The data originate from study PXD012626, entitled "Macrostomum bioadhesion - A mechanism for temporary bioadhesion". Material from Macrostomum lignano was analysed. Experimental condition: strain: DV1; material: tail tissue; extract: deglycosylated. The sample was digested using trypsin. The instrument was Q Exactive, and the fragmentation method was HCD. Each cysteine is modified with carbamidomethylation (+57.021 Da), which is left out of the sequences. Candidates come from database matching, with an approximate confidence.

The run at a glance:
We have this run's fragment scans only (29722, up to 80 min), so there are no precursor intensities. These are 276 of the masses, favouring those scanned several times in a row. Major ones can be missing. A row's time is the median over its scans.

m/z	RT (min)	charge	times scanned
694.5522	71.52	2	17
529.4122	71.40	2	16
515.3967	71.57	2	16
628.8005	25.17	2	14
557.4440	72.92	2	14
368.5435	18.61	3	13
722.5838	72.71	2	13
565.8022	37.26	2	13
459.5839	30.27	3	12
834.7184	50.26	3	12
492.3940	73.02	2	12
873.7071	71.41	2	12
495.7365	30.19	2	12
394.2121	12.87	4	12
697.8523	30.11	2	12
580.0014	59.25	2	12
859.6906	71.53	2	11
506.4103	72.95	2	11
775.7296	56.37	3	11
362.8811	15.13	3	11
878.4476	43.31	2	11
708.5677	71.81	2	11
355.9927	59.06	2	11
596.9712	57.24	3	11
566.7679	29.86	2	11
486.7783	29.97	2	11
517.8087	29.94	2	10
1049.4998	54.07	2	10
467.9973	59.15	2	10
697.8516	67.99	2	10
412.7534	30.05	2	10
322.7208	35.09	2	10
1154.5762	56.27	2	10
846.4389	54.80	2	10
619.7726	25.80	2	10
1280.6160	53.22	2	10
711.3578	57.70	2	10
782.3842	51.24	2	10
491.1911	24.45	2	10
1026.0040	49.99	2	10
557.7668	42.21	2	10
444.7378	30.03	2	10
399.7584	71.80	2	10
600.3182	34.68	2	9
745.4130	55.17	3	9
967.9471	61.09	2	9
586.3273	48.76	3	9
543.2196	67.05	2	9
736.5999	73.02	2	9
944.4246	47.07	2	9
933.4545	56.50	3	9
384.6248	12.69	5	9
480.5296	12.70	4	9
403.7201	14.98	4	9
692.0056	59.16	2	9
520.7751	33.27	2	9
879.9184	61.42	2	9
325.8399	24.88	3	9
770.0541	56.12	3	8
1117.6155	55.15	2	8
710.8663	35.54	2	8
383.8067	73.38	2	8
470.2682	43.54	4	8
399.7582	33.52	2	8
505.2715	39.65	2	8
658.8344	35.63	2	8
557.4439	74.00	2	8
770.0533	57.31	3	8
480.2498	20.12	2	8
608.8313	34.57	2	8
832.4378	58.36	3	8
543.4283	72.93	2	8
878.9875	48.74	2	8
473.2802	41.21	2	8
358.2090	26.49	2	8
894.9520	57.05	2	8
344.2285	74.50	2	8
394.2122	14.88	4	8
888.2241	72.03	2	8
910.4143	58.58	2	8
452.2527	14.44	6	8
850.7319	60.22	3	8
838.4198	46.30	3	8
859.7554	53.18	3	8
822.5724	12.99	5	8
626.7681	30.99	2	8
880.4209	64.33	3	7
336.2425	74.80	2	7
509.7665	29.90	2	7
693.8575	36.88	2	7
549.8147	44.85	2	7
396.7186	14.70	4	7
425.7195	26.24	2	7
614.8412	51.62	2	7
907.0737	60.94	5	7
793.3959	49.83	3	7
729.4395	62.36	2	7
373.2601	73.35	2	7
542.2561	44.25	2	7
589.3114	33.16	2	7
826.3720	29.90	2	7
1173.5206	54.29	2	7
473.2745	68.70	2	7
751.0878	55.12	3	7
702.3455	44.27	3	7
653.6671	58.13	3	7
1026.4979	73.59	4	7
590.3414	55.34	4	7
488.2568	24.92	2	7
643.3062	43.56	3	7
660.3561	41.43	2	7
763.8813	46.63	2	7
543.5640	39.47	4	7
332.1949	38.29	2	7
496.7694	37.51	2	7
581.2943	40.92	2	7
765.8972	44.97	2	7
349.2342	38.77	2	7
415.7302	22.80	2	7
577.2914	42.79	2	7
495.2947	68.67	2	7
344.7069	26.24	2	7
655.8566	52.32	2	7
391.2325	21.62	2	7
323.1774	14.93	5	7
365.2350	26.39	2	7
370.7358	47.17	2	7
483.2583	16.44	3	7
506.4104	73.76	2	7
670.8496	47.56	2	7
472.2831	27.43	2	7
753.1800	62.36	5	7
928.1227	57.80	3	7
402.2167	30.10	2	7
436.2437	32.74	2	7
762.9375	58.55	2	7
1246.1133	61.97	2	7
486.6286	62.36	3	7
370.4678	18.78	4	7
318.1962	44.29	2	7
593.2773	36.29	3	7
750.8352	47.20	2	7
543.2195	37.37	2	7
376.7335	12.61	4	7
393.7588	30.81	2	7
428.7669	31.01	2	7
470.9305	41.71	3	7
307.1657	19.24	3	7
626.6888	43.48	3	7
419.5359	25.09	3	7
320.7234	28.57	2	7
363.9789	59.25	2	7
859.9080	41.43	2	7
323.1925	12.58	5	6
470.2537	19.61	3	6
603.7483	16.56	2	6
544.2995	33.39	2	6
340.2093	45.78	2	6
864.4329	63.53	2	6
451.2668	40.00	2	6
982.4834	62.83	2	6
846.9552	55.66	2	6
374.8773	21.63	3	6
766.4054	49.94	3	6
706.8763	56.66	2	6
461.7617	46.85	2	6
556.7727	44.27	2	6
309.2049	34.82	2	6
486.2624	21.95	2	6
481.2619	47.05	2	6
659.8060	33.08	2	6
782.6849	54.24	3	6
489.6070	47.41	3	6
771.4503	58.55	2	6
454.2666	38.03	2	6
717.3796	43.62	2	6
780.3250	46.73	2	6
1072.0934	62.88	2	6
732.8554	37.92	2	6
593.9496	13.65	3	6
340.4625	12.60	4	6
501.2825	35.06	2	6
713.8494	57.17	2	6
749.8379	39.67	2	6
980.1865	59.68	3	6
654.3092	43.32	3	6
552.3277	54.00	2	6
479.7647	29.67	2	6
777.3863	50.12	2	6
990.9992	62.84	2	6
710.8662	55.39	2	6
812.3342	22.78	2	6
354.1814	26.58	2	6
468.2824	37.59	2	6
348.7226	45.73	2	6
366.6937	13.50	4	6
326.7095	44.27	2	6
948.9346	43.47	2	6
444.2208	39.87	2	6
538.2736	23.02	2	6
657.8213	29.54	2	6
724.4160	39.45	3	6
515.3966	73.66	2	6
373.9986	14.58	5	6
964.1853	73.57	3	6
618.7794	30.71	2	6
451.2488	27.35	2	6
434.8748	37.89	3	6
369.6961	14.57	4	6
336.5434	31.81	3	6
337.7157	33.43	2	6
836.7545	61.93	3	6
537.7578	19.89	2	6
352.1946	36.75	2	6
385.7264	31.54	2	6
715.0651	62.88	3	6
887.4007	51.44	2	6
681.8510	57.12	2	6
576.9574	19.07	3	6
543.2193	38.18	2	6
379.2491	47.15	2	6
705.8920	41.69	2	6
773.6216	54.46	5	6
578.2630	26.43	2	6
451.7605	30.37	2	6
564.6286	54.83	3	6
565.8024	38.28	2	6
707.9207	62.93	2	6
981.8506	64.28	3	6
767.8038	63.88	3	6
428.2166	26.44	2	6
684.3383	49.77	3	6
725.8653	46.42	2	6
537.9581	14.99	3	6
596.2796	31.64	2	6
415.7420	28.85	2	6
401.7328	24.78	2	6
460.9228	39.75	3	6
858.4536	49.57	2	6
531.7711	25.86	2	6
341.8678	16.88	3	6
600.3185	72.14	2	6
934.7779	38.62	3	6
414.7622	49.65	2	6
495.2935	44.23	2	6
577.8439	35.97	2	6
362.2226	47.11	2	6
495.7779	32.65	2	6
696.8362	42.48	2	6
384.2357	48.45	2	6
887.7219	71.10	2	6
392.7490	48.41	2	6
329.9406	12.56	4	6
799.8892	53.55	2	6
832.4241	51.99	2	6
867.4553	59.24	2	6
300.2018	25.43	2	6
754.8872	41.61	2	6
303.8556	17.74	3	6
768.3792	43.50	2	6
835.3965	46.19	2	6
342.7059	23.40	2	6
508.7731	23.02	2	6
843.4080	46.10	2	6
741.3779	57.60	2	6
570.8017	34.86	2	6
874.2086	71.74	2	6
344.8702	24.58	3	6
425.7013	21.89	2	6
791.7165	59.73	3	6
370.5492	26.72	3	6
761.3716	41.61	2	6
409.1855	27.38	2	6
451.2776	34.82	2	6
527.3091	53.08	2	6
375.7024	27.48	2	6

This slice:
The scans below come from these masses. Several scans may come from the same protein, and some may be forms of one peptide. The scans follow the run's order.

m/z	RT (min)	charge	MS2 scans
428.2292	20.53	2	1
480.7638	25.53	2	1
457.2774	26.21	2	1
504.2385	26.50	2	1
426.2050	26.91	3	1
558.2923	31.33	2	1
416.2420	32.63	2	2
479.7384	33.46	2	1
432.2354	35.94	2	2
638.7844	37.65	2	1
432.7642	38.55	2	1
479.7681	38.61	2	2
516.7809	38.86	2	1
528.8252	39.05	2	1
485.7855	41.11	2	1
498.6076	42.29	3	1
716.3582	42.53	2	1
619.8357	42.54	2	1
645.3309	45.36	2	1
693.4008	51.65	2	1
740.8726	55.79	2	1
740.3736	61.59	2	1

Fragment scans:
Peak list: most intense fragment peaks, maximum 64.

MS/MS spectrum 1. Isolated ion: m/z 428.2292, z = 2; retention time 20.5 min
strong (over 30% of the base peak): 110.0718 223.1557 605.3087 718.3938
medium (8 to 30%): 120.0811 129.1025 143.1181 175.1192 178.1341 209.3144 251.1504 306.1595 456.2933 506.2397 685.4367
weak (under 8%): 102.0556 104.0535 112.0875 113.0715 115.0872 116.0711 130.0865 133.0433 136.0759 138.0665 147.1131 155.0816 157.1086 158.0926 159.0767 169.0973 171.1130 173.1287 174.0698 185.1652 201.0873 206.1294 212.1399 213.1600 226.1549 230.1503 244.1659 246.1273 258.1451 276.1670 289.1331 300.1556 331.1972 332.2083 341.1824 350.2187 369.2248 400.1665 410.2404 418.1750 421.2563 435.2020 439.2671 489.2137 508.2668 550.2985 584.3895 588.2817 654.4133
Peak identities: 175.1192 -> y1+, 306.1595 -> y2+, 435.2020 -> y3+, 506.2397 -> y4+, 605.3087 -> y5+, 718.3938 -> y6+, 251.1504 -> b2+, 350.2187 -> b3+, 421.2563 -> b4+, 550.2985 -> b5+, 157.1086 -> y1-H2O+, 158.0926 -> y1-NH3+, 289.1331 -> y2-NH3+, 418.1750 -> y3-NH3+, 489.2137 -> y4-NH3+, 588.2817 -> y5-NH3+, 332.2083 -> b3-H2O+, 223.1557 -> a2+, 143.1181 -> int. VA-CO, 171.1130 -> int. VA, 185.1652 -> int. IV-CO, 201.0873 -> int. AE, 213.1600 -> int. IV, 300.1556 -> int. VAE, 102.0556 -> imm E, 104.0535 -> imm M, 110.0718 -> imm H, 112.0875 -> imm R-NH3
Call: HIVAEMR
Match probability: 99%

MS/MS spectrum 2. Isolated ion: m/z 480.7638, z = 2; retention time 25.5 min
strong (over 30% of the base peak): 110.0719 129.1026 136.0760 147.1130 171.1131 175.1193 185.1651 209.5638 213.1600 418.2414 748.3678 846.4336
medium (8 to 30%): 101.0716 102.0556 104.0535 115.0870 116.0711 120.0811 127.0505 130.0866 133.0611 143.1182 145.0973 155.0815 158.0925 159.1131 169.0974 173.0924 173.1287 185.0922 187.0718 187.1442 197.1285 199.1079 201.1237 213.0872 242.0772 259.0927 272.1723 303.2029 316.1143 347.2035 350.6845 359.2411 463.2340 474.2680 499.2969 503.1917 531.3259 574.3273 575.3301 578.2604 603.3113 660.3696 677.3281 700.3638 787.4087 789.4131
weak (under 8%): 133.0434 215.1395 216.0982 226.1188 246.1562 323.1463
Peak identities: 147.1130 -> y1+, 303.2029 -> y3+, 463.2340 -> y4+, 578.2604 -> y5+, 677.3281 -> y6+, 748.3678 -> y7+, 213.1600 -> b2+, 129.1026 -> y1-H2O+, 130.0866 -> y1-NH3+, 185.1651 -> a2+, 133.0434 -> imm C(cam)
Call: IVAVDCGVK
Match probability: 99%

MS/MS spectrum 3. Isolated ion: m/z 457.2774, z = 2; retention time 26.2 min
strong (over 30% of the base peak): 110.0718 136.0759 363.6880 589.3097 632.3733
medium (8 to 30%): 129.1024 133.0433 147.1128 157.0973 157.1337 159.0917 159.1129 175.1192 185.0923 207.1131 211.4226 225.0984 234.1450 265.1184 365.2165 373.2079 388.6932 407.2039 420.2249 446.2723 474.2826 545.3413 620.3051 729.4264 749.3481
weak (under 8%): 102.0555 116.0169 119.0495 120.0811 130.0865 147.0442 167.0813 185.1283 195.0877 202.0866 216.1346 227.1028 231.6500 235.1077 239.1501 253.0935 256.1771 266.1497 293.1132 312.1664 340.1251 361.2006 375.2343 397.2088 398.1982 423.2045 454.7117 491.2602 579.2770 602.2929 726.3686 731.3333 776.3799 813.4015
Peak identities: 175.1192 -> y1+, 375.2343 -> y3+, 446.2723 -> y4+, 545.3413 -> y5+, 632.3733 -> y6+, 729.4264 -> y7+, 365.2165 -> y7++, 185.1283 -> b2+, 157.1337 -> a2+
Call: LAPSVAVTR
Match probability: 99%

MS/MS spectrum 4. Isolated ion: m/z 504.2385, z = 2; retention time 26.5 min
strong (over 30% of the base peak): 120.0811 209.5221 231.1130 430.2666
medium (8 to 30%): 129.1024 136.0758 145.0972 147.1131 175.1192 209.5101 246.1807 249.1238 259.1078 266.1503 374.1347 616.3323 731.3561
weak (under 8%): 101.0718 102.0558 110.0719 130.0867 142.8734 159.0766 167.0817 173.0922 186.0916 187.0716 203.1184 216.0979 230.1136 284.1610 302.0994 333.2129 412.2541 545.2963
Peak identities: 147.1131 -> y1+, 246.1807 -> y2+, 333.2129 -> y3+, 430.2666 -> y4+, 545.2963 -> y5+, 616.3323 -> y6+, 731.3561 -> y7+, 129.1024 -> y1-H2O+, 130.0867 -> y1-NH3+, 412.2541 -> y4-H2O+, 259.1078 -> b2-H2O+, 374.1347 -> b3-H2O+, 102.0558 -> a1+, 249.1238 -> a2+, 159.0766 -> int. DA-CO, 187.0716 -> int. DA, 266.1503 -> int. PSV-H2O, 284.1610 -> int. PSV, 302.0994 -> int. DAD, 120.0811 -> imm F
Call: EFDADPSVK
Match probability: 99%

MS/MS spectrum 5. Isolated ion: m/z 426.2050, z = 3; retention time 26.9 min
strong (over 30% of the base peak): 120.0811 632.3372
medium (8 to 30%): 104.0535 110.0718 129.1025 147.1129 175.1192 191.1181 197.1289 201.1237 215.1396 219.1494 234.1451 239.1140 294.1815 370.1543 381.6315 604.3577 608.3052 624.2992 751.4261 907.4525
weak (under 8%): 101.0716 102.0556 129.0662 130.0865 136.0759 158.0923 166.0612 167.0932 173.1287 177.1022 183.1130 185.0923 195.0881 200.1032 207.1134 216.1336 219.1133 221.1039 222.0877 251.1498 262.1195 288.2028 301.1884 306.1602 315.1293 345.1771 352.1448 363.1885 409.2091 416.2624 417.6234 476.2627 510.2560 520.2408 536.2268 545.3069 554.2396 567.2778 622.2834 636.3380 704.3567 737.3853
Peak identities: 147.1129 -> y1+, 234.1451 -> y2+, 363.1885 -> y3+, 510.2560 -> y4+, 567.2778 -> y5+, 624.2992 -> y6+, 907.4525 -> y9+, 370.1543 -> b3+, 554.2396 -> b5+, 129.1025 -> y1-H2O+, 130.0865 -> y1-NH3+, 216.1336 -> y2-H2O+, 345.1771 -> y3-H2O+, 352.1448 -> b3-H2O+, 536.2268 -> b5-H2O+, 262.1195 -> int. GGF, 102.0556 -> imm E, 104.0535 -> imm M, 110.0718 -> imm H, 120.0811 -> imm F
Call: MTHPSVGGFESK
Match probability: 99%

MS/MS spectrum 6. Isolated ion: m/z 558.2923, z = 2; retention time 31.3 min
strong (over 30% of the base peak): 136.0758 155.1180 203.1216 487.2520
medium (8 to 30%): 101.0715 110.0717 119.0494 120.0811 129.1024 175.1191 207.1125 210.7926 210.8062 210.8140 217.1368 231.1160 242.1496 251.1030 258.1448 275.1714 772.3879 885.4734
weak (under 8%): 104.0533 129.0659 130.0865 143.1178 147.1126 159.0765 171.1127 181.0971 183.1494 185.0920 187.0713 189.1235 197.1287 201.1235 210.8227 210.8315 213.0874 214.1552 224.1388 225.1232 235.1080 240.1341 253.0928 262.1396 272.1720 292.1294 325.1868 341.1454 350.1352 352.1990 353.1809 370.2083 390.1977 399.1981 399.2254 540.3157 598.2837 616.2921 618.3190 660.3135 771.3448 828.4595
Peak identities: 147.1126 -> y1+, 275.1714 -> y2+, 390.1977 -> y3+, 487.2520 -> y4+, 616.2921 -> y5+, 772.3879 -> y7+, 885.4734 -> y8+, 231.1160 -> b2+, 129.1024 -> y1-H2O+, 130.0865 -> y1-NH3+, 258.1448 -> y2-NH3+, 598.2837 -> y5-H2O+, 203.1216 -> a2+, 341.1454 -> int. PDQ, 399.2254 -> int. LGVE, 101.0715 -> imm Q, 104.0533 -> imm M
Call: VMLGVEPDQK
Match probability: 99%

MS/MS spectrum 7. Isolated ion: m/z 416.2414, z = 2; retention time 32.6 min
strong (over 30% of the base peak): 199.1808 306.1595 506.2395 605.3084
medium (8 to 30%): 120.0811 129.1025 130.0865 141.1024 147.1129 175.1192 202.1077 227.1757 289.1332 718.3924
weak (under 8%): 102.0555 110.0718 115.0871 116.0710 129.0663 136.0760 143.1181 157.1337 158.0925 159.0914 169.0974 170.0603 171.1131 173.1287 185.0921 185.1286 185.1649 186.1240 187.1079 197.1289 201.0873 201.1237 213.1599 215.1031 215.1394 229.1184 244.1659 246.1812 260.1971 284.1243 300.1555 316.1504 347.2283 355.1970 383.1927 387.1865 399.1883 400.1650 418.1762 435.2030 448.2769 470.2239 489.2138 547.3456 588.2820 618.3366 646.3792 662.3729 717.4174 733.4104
Peak identities: 175.1192 -> y1+, 306.1595 -> y2+, 435.2030 -> y3+, 506.2395 -> y4+, 605.3084 -> y5+, 718.3924 -> y6+, 227.1757 -> b2+, 158.0925 -> y1-NH3+, 289.1332 -> y2-NH3+, 418.1762 -> y3-NH3+, 489.2138 -> y4-NH3+, 588.2820 -> y5-NH3+, 199.1808 -> a2+, 143.1181 -> int. VA-CO, 171.1131 -> int. VA, 185.1649 -> int. IV-CO, 201.0873 -> int. AE, 213.1599 -> int. IV, 300.1555 -> int. VAE, 102.0555 -> imm E
Call: LIVAEMR
Match probability: 99%

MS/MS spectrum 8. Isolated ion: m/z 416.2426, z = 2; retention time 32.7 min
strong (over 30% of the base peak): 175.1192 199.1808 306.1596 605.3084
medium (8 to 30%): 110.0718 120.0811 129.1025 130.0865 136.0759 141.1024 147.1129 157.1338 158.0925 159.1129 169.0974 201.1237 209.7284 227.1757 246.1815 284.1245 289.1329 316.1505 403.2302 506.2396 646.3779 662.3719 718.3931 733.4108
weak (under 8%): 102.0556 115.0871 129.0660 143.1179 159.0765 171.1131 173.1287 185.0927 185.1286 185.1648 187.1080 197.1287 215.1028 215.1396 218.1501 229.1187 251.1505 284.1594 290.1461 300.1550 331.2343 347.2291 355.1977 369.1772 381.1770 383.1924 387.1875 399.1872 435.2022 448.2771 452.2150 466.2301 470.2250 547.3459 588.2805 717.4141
Same precursor as scan 7 and at about the same time. Shared peaks include scan 7's b2+, y1+, y2+, y3+, y4+, y5+ and y6+.
Peak identities: 175.1192 -> y1+, 306.1596 -> y2+, 435.2022 -> y3+, 506.2396 -> y4+, 605.3084 -> y5+, 718.3931 -> y6+, 227.1757 -> b2+, 158.0925 -> y1-NH3+, 289.1329 -> y2-NH3+, 588.2805 -> y5-NH3+, 199.1808 -> a2+, 143.1179 -> int. VA-CO, 171.1131 -> int. VA, 300.1550 -> int. VAE, 102.0556 -> imm E
Call: LIVAEMR
Match probability: 99%

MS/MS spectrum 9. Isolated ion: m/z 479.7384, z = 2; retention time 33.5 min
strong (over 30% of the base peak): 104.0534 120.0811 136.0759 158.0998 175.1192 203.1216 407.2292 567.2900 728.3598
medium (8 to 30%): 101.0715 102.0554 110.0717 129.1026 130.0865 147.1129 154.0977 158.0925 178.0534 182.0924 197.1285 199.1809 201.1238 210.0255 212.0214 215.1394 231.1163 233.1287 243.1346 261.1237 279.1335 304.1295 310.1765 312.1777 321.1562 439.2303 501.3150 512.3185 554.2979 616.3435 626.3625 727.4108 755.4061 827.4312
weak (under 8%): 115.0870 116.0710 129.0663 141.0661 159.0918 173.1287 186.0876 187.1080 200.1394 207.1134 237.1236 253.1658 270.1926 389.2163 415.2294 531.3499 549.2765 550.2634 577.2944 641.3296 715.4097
Peak identities: 147.1129 -> y1+, 310.1765 -> y2+, 407.2292 -> y3+, 554.2979 -> y4+, 641.3296 -> y5+, 728.3598 -> y6+, 827.4312 -> y7+, 231.1163 -> b2+, 129.1026 -> y1-H2O+, 130.0865 -> y1-NH3+, 389.2163 -> y3-H2O+, 203.1216 -> a2+, 187.1080 -> int. VS, 233.1287 -> int. PY-CO, 261.1237 -> int. PY, 104.0534 -> imm M, 120.0811 -> imm F, 136.0759 -> imm Y
Call: MVSSFPYK
Match probability: 99%

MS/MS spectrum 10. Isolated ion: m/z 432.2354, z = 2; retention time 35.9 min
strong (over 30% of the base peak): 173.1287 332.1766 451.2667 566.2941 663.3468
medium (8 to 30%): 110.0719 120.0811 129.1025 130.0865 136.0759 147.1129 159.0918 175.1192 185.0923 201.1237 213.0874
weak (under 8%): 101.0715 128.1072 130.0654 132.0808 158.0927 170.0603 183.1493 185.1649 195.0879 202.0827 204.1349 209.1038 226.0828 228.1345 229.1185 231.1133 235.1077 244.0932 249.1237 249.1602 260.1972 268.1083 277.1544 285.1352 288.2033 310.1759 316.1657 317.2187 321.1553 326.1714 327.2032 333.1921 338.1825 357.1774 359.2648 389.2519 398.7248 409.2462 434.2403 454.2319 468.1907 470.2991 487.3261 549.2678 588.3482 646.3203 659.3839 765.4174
Peak identities: 175.1192 -> y1+, 338.1825 -> y2+, 451.2667 -> y3+, 566.2941 -> y4+, 663.3468 -> y5+, 332.1766 -> y5++, 201.1237 -> b2+, 158.0927 -> y1-NH3+, 321.1553 -> y2-NH3+, 434.2403 -> y3-NH3+, 549.2678 -> y4-NH3+, 646.3203 -> y5-NH3+, 173.1287 -> a2+, 185.0923 -> int. PD-CO, 213.0874 -> int. PD, 229.1185 -> int. DL, 249.1602 -> int. LY-CO, 277.1544 -> int. LY, 326.1714 -> int. LPD, 136.0759 -> imm Y
Call: SLPDLYR
Match probability: 98%

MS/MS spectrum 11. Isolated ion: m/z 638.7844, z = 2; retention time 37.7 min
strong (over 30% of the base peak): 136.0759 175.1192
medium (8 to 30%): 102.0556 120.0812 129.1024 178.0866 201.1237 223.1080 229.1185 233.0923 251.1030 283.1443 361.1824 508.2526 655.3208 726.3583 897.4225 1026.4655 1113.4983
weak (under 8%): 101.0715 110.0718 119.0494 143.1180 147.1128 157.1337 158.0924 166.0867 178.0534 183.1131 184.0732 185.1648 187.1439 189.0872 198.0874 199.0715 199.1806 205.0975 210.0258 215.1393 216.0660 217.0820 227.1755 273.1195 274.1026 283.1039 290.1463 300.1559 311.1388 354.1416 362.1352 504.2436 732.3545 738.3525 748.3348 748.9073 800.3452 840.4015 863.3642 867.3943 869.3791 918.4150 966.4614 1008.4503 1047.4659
Peak identities: 175.1192 -> y1+, 290.1463 -> y2+, 361.1824 -> y3+, 508.2526 -> y4+, 655.3208 -> y5+, 726.3583 -> y6+, 840.4015 -> y7+, 897.4225 -> y8+, 1026.4655 -> y9+, 1113.4983 -> y10+, 251.1030 -> b2+, 158.0924 -> y1-NH3+, 273.1195 -> y2-NH3+, 1008.4503 -> y9-H2O+, 233.0923 -> b2-H2O+, 362.1352 -> b3-H2O+, 223.1080 -> a2+, 189.0872 -> int. SE-CO, 199.0715 -> int. SE-H2O, 217.0820 -> int. SE, 274.1026 -> int. SEG, 102.0556 -> imm E, 120.0812 -> imm F, 136.0759 -> imm Y
Call: YSEGNAFFADR
Match probability: 99%

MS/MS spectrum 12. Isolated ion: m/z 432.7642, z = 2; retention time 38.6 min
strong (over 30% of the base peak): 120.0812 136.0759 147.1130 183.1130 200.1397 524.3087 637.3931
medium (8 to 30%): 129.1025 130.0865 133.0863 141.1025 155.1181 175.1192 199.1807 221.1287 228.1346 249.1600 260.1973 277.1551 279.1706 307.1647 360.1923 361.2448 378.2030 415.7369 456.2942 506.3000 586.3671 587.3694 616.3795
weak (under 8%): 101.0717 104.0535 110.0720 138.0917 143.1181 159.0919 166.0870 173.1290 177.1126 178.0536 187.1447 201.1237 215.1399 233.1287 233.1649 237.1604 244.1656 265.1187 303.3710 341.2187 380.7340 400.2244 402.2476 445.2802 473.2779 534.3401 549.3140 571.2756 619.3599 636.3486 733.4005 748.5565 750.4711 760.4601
Peak identities: 147.1130 -> y1+, 260.1973 -> y2+, 361.2448 -> y3+, 524.3087 -> y4+, 637.3931 -> y5+, 750.4711 -> y6+, 228.1346 -> b2+, 341.2187 -> b3+, 129.1025 -> y1-H2O+, 130.0865 -> y1-NH3+, 506.3000 -> y4-H2O+, 200.1397 -> a2+, 187.1447 -> int. TI-CO, 215.1399 -> int. TI, 249.1600 -> int. LY-CO, 265.1187 -> int. YT, 277.1551 -> int. LY, 360.1923 -> int. LYT-H2O, 378.2030 -> int. LYT, 136.0759 -> imm Y
Call: NLLYTIK
Match probability: 99%

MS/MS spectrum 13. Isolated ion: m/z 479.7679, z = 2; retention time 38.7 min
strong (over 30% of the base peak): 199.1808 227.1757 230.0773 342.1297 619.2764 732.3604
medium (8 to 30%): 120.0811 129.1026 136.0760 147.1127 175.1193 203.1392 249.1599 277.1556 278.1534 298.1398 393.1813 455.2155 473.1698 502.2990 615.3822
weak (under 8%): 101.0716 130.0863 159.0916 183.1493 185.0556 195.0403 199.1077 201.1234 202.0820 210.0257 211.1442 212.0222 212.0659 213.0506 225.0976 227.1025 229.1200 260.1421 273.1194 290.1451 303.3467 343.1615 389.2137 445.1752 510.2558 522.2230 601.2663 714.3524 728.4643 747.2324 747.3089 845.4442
Peak identities: 147.1127 -> y1+, 278.1534 -> y2+, 393.1813 -> y3+, 522.2230 -> y4+, 619.2764 -> y5+, 732.3604 -> y6+, 845.4442 -> y7+, 227.1757 -> b2+, 129.1026 -> y1-H2O+, 130.0863 -> y1-NH3+, 260.1421 -> y2-H2O+, 601.2663 -> y5-H2O+, 714.3524 -> y6-H2O+, 199.1808 -> a2+, 183.1493 -> int. LP-CO, 199.1077 -> int. PE-CO, 211.1442 -> int. LP, 227.1025 -> int. PE, 342.1297 -> int. PED, 455.2155 -> int. LPED, 473.1698 -> int. PEDM
Call: ILLPEDMK
Match probability: 99%

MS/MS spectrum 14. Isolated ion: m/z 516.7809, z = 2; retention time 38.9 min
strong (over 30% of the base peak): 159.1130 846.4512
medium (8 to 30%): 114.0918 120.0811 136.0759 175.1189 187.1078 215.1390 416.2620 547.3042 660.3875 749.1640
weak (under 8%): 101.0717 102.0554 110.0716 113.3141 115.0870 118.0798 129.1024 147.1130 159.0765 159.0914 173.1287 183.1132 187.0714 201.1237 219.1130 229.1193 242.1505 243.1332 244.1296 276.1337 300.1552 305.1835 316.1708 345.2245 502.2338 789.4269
Peak identities: 175.1189 -> y1+, 345.2245 -> y3+, 416.2620 -> y4+, 547.3042 -> y5+, 660.3875 -> y6+, 789.4269 -> y7+, 846.4512 -> y8+, 187.1078 -> b2+, 244.1296 -> b3+, 159.1130 -> a2+, 159.0765 -> int. GE-CO, 187.0714 -> int. GE, 215.1390 -> int. EI-CO, 242.1505 -> int. AIG, 243.1332 -> int. EI, 300.1552 -> int. GEI, 316.1708 -> int. IMA, 102.0554 -> imm E
Call: SVGEIMAIGR
Match probability: 99%

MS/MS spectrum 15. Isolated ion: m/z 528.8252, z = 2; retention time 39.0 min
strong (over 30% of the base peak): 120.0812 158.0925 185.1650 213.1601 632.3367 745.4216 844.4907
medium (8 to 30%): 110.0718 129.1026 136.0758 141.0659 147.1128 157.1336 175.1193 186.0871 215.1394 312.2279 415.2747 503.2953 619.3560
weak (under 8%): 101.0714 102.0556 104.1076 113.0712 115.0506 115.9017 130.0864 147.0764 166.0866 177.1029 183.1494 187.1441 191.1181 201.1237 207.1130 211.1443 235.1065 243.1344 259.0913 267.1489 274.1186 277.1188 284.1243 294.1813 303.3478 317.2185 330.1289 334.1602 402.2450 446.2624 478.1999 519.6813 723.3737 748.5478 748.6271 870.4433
Peak identities: 175.1193 -> y1+, 402.2450 -> y3+, 503.2953 -> y4+, 632.3367 -> y5+, 745.4216 -> y6+, 844.4907 -> y7+, 213.1601 -> b2+, 312.2279 -> b3+, 158.0925 -> y1-NH3+, 185.1650 -> a2+, 215.1394 -> int. IE-CO, 243.1344 -> int. IE, 102.0556 -> imm E
Call: VLVIETNLR
Match probability: 99%

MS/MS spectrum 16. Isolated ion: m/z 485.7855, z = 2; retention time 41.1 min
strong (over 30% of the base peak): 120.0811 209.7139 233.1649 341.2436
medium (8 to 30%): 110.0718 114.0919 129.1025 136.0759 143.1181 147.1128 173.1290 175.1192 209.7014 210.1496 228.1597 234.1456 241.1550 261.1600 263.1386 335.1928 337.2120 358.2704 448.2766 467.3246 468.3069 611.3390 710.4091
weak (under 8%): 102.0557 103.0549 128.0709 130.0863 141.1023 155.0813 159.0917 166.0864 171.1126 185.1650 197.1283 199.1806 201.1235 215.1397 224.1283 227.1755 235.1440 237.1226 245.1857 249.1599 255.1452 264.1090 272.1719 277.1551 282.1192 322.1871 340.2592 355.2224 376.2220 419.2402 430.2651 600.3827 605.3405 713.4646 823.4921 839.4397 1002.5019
Peak identities: 147.1128 -> y1+, 234.1456 -> y2+, 335.1928 -> y3+, 448.2766 -> y4+, 611.3390 -> y5+, 710.4091 -> y6+, 823.4921 -> y7+, 261.1600 -> b2+, 129.1025 -> y1-H2O+, 130.0863 -> y1-NH3+, 430.2651 -> y4-H2O+, 233.1649 -> a2+, 197.1283 -> int. LT-H2O, 215.1397 -> int. LT, 235.1440 -> int. VY-CO, 249.1599 -> int. YL-CO, 263.1386 -> int. VY, 277.1551 -> int. YL, 376.2220 -> int. IVY, 120.0811 -> imm F, 136.0759 -> imm Y
Call: FIVYLTSK
Match probability: 99%
Further peaks fit a co-eluting peptide: AVSGHYSFSVFPR (3+), giving 171.1126 -> b2+, 175.1192 -> y1+, 272.1719 -> y2+, 419.2402 -> y3+, 605.3405 -> y5+, 839.4397 -> y7+, 1002.5019 -> y8+

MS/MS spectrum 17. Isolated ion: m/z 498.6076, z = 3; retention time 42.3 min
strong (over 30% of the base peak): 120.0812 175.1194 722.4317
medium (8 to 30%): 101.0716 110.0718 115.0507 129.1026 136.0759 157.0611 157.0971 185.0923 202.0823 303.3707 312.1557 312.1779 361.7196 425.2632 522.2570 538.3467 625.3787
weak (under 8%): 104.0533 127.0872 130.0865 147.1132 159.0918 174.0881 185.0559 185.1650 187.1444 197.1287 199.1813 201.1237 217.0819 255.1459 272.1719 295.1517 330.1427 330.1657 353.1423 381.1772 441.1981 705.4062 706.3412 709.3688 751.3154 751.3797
Peak identities: 175.1194 -> y1+, 312.1779 -> y2+, 425.2632 -> y3+, 538.3467 -> y4+, 625.3787 -> y5+, 722.4317 -> y6+, 361.7196 -> y6++, 202.0823 -> b2+, 330.1427 -> b3+, 295.1517 -> y2-NH3+, 705.4062 -> y6-NH3+, 185.0559 -> b2-NH3+, 174.0881 -> a2+, 157.0971 -> int. PS-CO, 185.0923 -> int. PS, 201.1237 -> int. SL, 217.0819 -> int. DT, 312.1557 -> int. LDT-H2O, 330.1657 -> int. LDT, 101.0716 -> imm Q, 110.0718 -> imm H
Call: SNQLDTLPSLIHR
Match probability: 99%

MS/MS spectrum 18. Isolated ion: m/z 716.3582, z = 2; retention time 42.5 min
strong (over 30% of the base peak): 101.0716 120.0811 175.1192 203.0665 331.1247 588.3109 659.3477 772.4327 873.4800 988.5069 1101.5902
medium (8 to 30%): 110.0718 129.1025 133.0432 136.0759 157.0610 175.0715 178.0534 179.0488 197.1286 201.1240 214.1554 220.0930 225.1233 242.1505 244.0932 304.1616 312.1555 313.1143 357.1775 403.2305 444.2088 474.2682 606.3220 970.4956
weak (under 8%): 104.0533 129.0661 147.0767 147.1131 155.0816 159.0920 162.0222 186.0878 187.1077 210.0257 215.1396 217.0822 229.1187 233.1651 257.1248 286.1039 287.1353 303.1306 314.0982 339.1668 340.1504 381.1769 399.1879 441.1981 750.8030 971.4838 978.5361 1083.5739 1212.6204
Peak identities: 175.1192 -> y1+, 304.1616 -> y2+, 403.2305 -> y3+, 474.2682 -> y4+, 588.3109 -> y5+, 659.3477 -> y6+, 772.4327 -> y7+, 873.4800 -> y8+, 988.5069 -> y9+, 1101.5902 -> y10+, 203.0665 -> b2+, 331.1247 -> b3+, 444.2088 -> b4+, 287.1353 -> y2-NH3+, 970.4956 -> y9-H2O+, 971.4838 -> y9-NH3+, 1083.5739 -> y10-H2O+, 1212.6204 -> y11-NH3+, 606.3220 -> y11-H2O++, 313.1143 -> b3-H2O+, 314.0982 -> b3-NH3+, 175.0715 -> a2+, 303.1306 -> a3+, 186.0878 -> int. AN, 197.1286 -> int. TL-H2O, 201.1240 -> int. LD-CO, 214.1554 -> int. QL-CO, 215.1396 -> int. TL, 217.0822 -> int. DT, 229.1187 -> int. LD, 242.1505 -> int. QL, 244.0932 -> int. DQ, 257.1248 -> int. ANA, 357.1775 -> int. DQL, 101.0716 -> imm Q
Call: SDQLDTLANAVER
Match probability: 99%

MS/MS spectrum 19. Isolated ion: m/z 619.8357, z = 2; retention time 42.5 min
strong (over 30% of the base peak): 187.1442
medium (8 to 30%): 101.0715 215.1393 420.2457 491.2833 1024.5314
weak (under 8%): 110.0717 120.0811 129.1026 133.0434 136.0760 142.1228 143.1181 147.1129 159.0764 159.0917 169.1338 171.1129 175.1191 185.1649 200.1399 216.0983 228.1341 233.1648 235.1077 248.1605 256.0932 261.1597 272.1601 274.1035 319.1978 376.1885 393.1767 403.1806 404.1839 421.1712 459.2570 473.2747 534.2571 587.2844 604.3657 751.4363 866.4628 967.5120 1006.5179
Peak identities: 147.1129 -> y1+, 248.1605 -> y2+, 319.1978 -> y3+, 420.2457 -> y4+, 491.2833 -> y5+, 604.3657 -> y6+, 751.4363 -> y7+, 866.4628 -> y8+, 967.5120 -> y9+, 1024.5314 -> y10+, 215.1393 -> b2+, 272.1601 -> b3+, 129.1026 -> y1-H2O+, 473.2747 -> y5-H2O+, 1006.5179 -> y10-H2O+, 187.1442 -> a2+, 143.1181 -> int. LG-CO, 159.0764 -> int. GT, 171.1129 -> int. LG, 233.1648 -> int. FI-CO, 256.0932 -> int. GTD-H2O, 261.1597 -> int. FI, 274.1035 -> int. GTD, 376.1885 -> int. DFI, 421.1712 -> int. GTDF, 120.0811 -> imm F
Call: TLGTDFIATATK
Match probability: 99%

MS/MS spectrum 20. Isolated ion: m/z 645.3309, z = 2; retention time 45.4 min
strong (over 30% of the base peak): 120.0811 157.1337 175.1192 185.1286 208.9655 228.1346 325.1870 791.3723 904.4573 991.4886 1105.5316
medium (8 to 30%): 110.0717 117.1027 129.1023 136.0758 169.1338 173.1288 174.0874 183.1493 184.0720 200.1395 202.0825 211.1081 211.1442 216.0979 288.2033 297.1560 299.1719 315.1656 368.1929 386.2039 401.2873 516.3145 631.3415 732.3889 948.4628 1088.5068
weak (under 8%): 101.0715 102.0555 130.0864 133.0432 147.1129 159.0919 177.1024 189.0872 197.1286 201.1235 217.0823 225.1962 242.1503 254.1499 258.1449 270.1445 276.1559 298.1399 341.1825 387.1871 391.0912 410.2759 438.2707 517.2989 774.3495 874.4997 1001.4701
Peak identities: 175.1192 -> y1+, 288.2033 -> y2+, 401.2873 -> y3+, 516.3145 -> y4+, 631.3415 -> y5+, 791.3723 -> y6+, 904.4573 -> y7+, 991.4886 -> y8+, 1105.5316 -> y9+, 185.1286 -> b2+, 299.1719 -> b3+, 386.2039 -> b4+, 774.3495 -> b7+, 387.1871 -> y6-H2O++, 1088.5068 -> y9-NH3+, 368.1929 -> b4-H2O+, 157.1337 -> a2+, 173.1288 -> int. SL-CO, 174.0874 -> int. NS-CO, 184.0720 -> int. NS-H2O, 200.1395 -> int. LN-CO, 201.1235 -> int. SL, 202.0825 -> int. NS, 228.1346 -> int. LN, 297.1560 -> int. LNS-H2O, 315.1656 -> int. LNS, 391.0912 -> int. CDD, 133.0432 -> imm C(cam)
Call: ALNSLCDDLLR
Match probability: 99%

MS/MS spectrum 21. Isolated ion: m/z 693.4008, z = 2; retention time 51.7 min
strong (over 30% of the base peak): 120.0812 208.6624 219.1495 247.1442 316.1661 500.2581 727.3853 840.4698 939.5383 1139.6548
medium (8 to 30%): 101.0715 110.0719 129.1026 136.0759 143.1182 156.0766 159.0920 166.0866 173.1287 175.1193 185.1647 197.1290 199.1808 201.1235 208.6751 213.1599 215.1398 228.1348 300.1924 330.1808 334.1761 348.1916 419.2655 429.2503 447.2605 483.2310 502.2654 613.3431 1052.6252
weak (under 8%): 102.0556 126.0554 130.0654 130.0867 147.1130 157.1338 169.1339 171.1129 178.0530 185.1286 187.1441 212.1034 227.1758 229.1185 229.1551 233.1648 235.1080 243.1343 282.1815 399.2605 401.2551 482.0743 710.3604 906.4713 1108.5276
Peak identities: 175.1193 -> y1+, 500.2581 -> y4+, 613.3431 -> y5+, 727.3853 -> y6+, 840.4698 -> y7+, 939.5383 -> y8+, 1052.6252 -> y9+, 1139.6548 -> y10+, 247.1442 -> b2+, 334.1761 -> b3+, 447.2605 -> b4+, 483.2310 -> y4-NH3+, 710.3604 -> y6-NH3+, 316.1661 -> b3-H2O+, 429.2503 -> b4-H2O+, 219.1495 -> a2+, 419.2655 -> a4+, 173.1287 -> int. SL-CO, 185.1647 -> int. LV-CO, 201.1235 -> int. SL, 212.1034 -> int. PN, 213.1599 -> int. LV, 228.1348 -> int. IN, 235.1080 -> int. FS, 282.1815 -> int. SLV-H2O, 300.1924 -> int. SLV, 330.1808 -> int. FSL-H2O, 348.1916 -> int. FSL, 120.0812 -> imm F
Call: VFSLVINLPNNR
Match probability: 99%

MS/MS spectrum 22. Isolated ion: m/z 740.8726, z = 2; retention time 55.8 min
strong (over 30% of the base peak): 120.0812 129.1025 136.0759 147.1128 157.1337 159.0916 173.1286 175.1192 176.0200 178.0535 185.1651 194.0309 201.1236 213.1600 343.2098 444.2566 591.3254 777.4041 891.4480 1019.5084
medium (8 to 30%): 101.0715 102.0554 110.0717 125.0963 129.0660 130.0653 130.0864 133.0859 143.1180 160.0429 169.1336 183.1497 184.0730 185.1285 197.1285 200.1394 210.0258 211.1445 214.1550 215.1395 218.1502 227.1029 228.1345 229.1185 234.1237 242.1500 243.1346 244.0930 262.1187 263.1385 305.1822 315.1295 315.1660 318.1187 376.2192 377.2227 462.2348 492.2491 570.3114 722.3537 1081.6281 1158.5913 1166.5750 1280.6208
Peak identities: 175.1192 -> y1+, 343.2098 -> y3+, 444.2566 -> y4+, 591.3254 -> y5+, 777.4041 -> y6+, 891.4480 -> y7+, 1019.5084 -> y8+, 1166.5750 -> y9+, 1280.6208 -> y10+, 201.1236 -> b2+, 315.1660 -> b3+, 462.2348 -> b4+, 173.1286 -> a2+, 101.0715 -> imm Q, 120.0812 -> imm F, 159.0916 -> imm W
Call: SLNFQNWFTPAR
Match probability: 99%

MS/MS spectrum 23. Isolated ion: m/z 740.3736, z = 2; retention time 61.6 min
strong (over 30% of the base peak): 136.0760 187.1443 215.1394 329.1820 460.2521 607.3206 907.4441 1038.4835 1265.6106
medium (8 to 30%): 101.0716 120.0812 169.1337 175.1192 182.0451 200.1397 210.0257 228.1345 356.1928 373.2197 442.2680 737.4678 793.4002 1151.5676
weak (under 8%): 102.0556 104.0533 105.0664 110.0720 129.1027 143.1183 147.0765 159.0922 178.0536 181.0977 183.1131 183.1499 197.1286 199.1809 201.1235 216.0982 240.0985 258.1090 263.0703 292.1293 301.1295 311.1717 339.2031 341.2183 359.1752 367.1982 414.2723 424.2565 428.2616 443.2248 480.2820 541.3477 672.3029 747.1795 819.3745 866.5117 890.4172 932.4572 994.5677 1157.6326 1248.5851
Peak identities: 175.1192 -> y1+, 373.2197 -> y3+, 460.2521 -> y4+, 607.3206 -> y5+, 793.4002 -> y6+, 907.4441 -> y7+, 1038.4835 -> y8+, 1151.5676 -> y9+, 1265.6106 -> y10+, 215.1394 -> b2+, 329.1820 -> b3+, 442.2680 -> b4+, 356.1928 -> y3-NH3+, 443.2248 -> y4-NH3+, 890.4172 -> y7-NH3+, 1248.5851 -> y10-NH3+, 197.1286 -> b2-H2O+, 311.1717 -> b3-H2O+, 424.2565 -> b4-H2O+, 187.1443 -> a2+, 414.2723 -> a4+, 200.1397 -> int. LN-CO, 228.1345 -> int. LN, 301.1295 -> int. NW, 341.2183 -> int. LNL, 359.1752 -> int. NLM, 104.0533 -> imm M, 120.0812 -> imm F, 159.0922 -> imm W
Call: TLNLMNWFSPTR
Match probability: 99%

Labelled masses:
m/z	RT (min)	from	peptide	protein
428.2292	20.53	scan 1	HIVAEMR	PKD_channel domain-containing protein (A0A1I8GLP2)
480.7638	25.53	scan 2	IVAVDCGVK	Carbamoyl phosphate synthase arginine-specific large chain (A0A267E8J7)
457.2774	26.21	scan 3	LAPSVAVTR	Carbamoyl phosphate synthase arginine-specific large chain (A0A267E8J7)
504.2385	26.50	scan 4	EFDADPSVK	Probable enoyl-CoA hydratase, mitochondrial (A0A267EPY1)
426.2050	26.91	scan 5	MTHPSVGGFESK	Carbamoyl phosphate synthase arginine-specific large chain (A0A267E8J7)
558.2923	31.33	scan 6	VMLGVEPDQK	Carbamoyl phosphate synthase arginine-specific large chain (A0A267E8J7)
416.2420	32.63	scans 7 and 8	LIVAEMR	PKD_channel domain-containing protein (A0A1I8GLP2)
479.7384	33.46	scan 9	MVSSFPYK	PKD_channel domain-containing protein (A0A1I8GLP2)
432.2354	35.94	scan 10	SLPDLYR	PKD_channel domain-containing protein (A0A1I8GLP2)
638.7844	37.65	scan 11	YSEGNAFFADR	PKD_channel domain-containing protein (A0A1I8GLP2)
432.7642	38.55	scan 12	NLLYTIK	PKD_channel domain-containing protein (A0A1I8GLP2)
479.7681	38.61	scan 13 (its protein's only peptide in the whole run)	ILLPEDMK	WSC domain-containing protein (A0A267G7C1) (rests on one peptide)
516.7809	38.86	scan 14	SVGEIMAIGR	Carbamoyl phosphate synthase arginine-specific large chain (A0A267E8J7)
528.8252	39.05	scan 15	VLVIETNLR	Carbamoyl phosphate synthase arginine-specific large chain (A0A267E8J7)
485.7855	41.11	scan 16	FIVYLTSK	PKD_channel domain-containing protein (A0A1I8GLP2)
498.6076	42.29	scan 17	SNQLDTLPSLIHR	PKD_channel domain-containing protein (A0A1I8GLP2)
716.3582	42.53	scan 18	SDQLDTLANAVER	PKD_channel domain-containing protein (A0A1I8GLP2)
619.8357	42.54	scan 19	TLGTDFIATATK	Carbamoyl phosphate synthase arginine-specific large chain (A0A267E8J7)
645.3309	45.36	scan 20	ALNSLCDDLLR	Probable enoyl-CoA hydratase, mitochondrial (A0A267EPY1)
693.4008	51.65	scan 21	VFSLVINLPNNR	Carbamoyl phosphate synthase arginine-specific large chain (A0A267E8J7)
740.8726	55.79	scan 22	SLNFQNWFTPAR	PKD_channel domain-containing protein (A0A1I8GLP2)
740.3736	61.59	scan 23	TLNLMNWFSPTR	PKD_channel domain-containing protein (A0A1I8GLP2)

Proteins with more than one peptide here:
- Scans 1, 7, 8, 9, 10, 11, 12, 16, 17, 18, 22 and 23: 11 peptides of PKD_channel domain-containing protein (A0A1I8GLP2). These scans cover residues 714-720, 739-750, 1033-1051, 1070-1076, 1107-1119, 1124-1130, 1149-1168 and 1288-1307 of its 1631 residues.
- Scans 2, 3, 5, 6, 14, 15, 19 and 21: 8 peptides of Carbamoyl phosphate synthase arginine-specific large chain (BOX15_Mlig018998g1, A0A267E8J7). These scans cover residues 220-228, 559-567, 792-801, 813-824, 1252-1260, 1271-1292 and 1435-1446 of its 1509 residues.
- Scans 4 and 20: 2 peptides of Probable enoyl-CoA hydratase, mitochondrial (BOX15_Mlig017437g1, A0A267EPY1). These scans cover residues 58-68 and 76-84 of its 291 residues.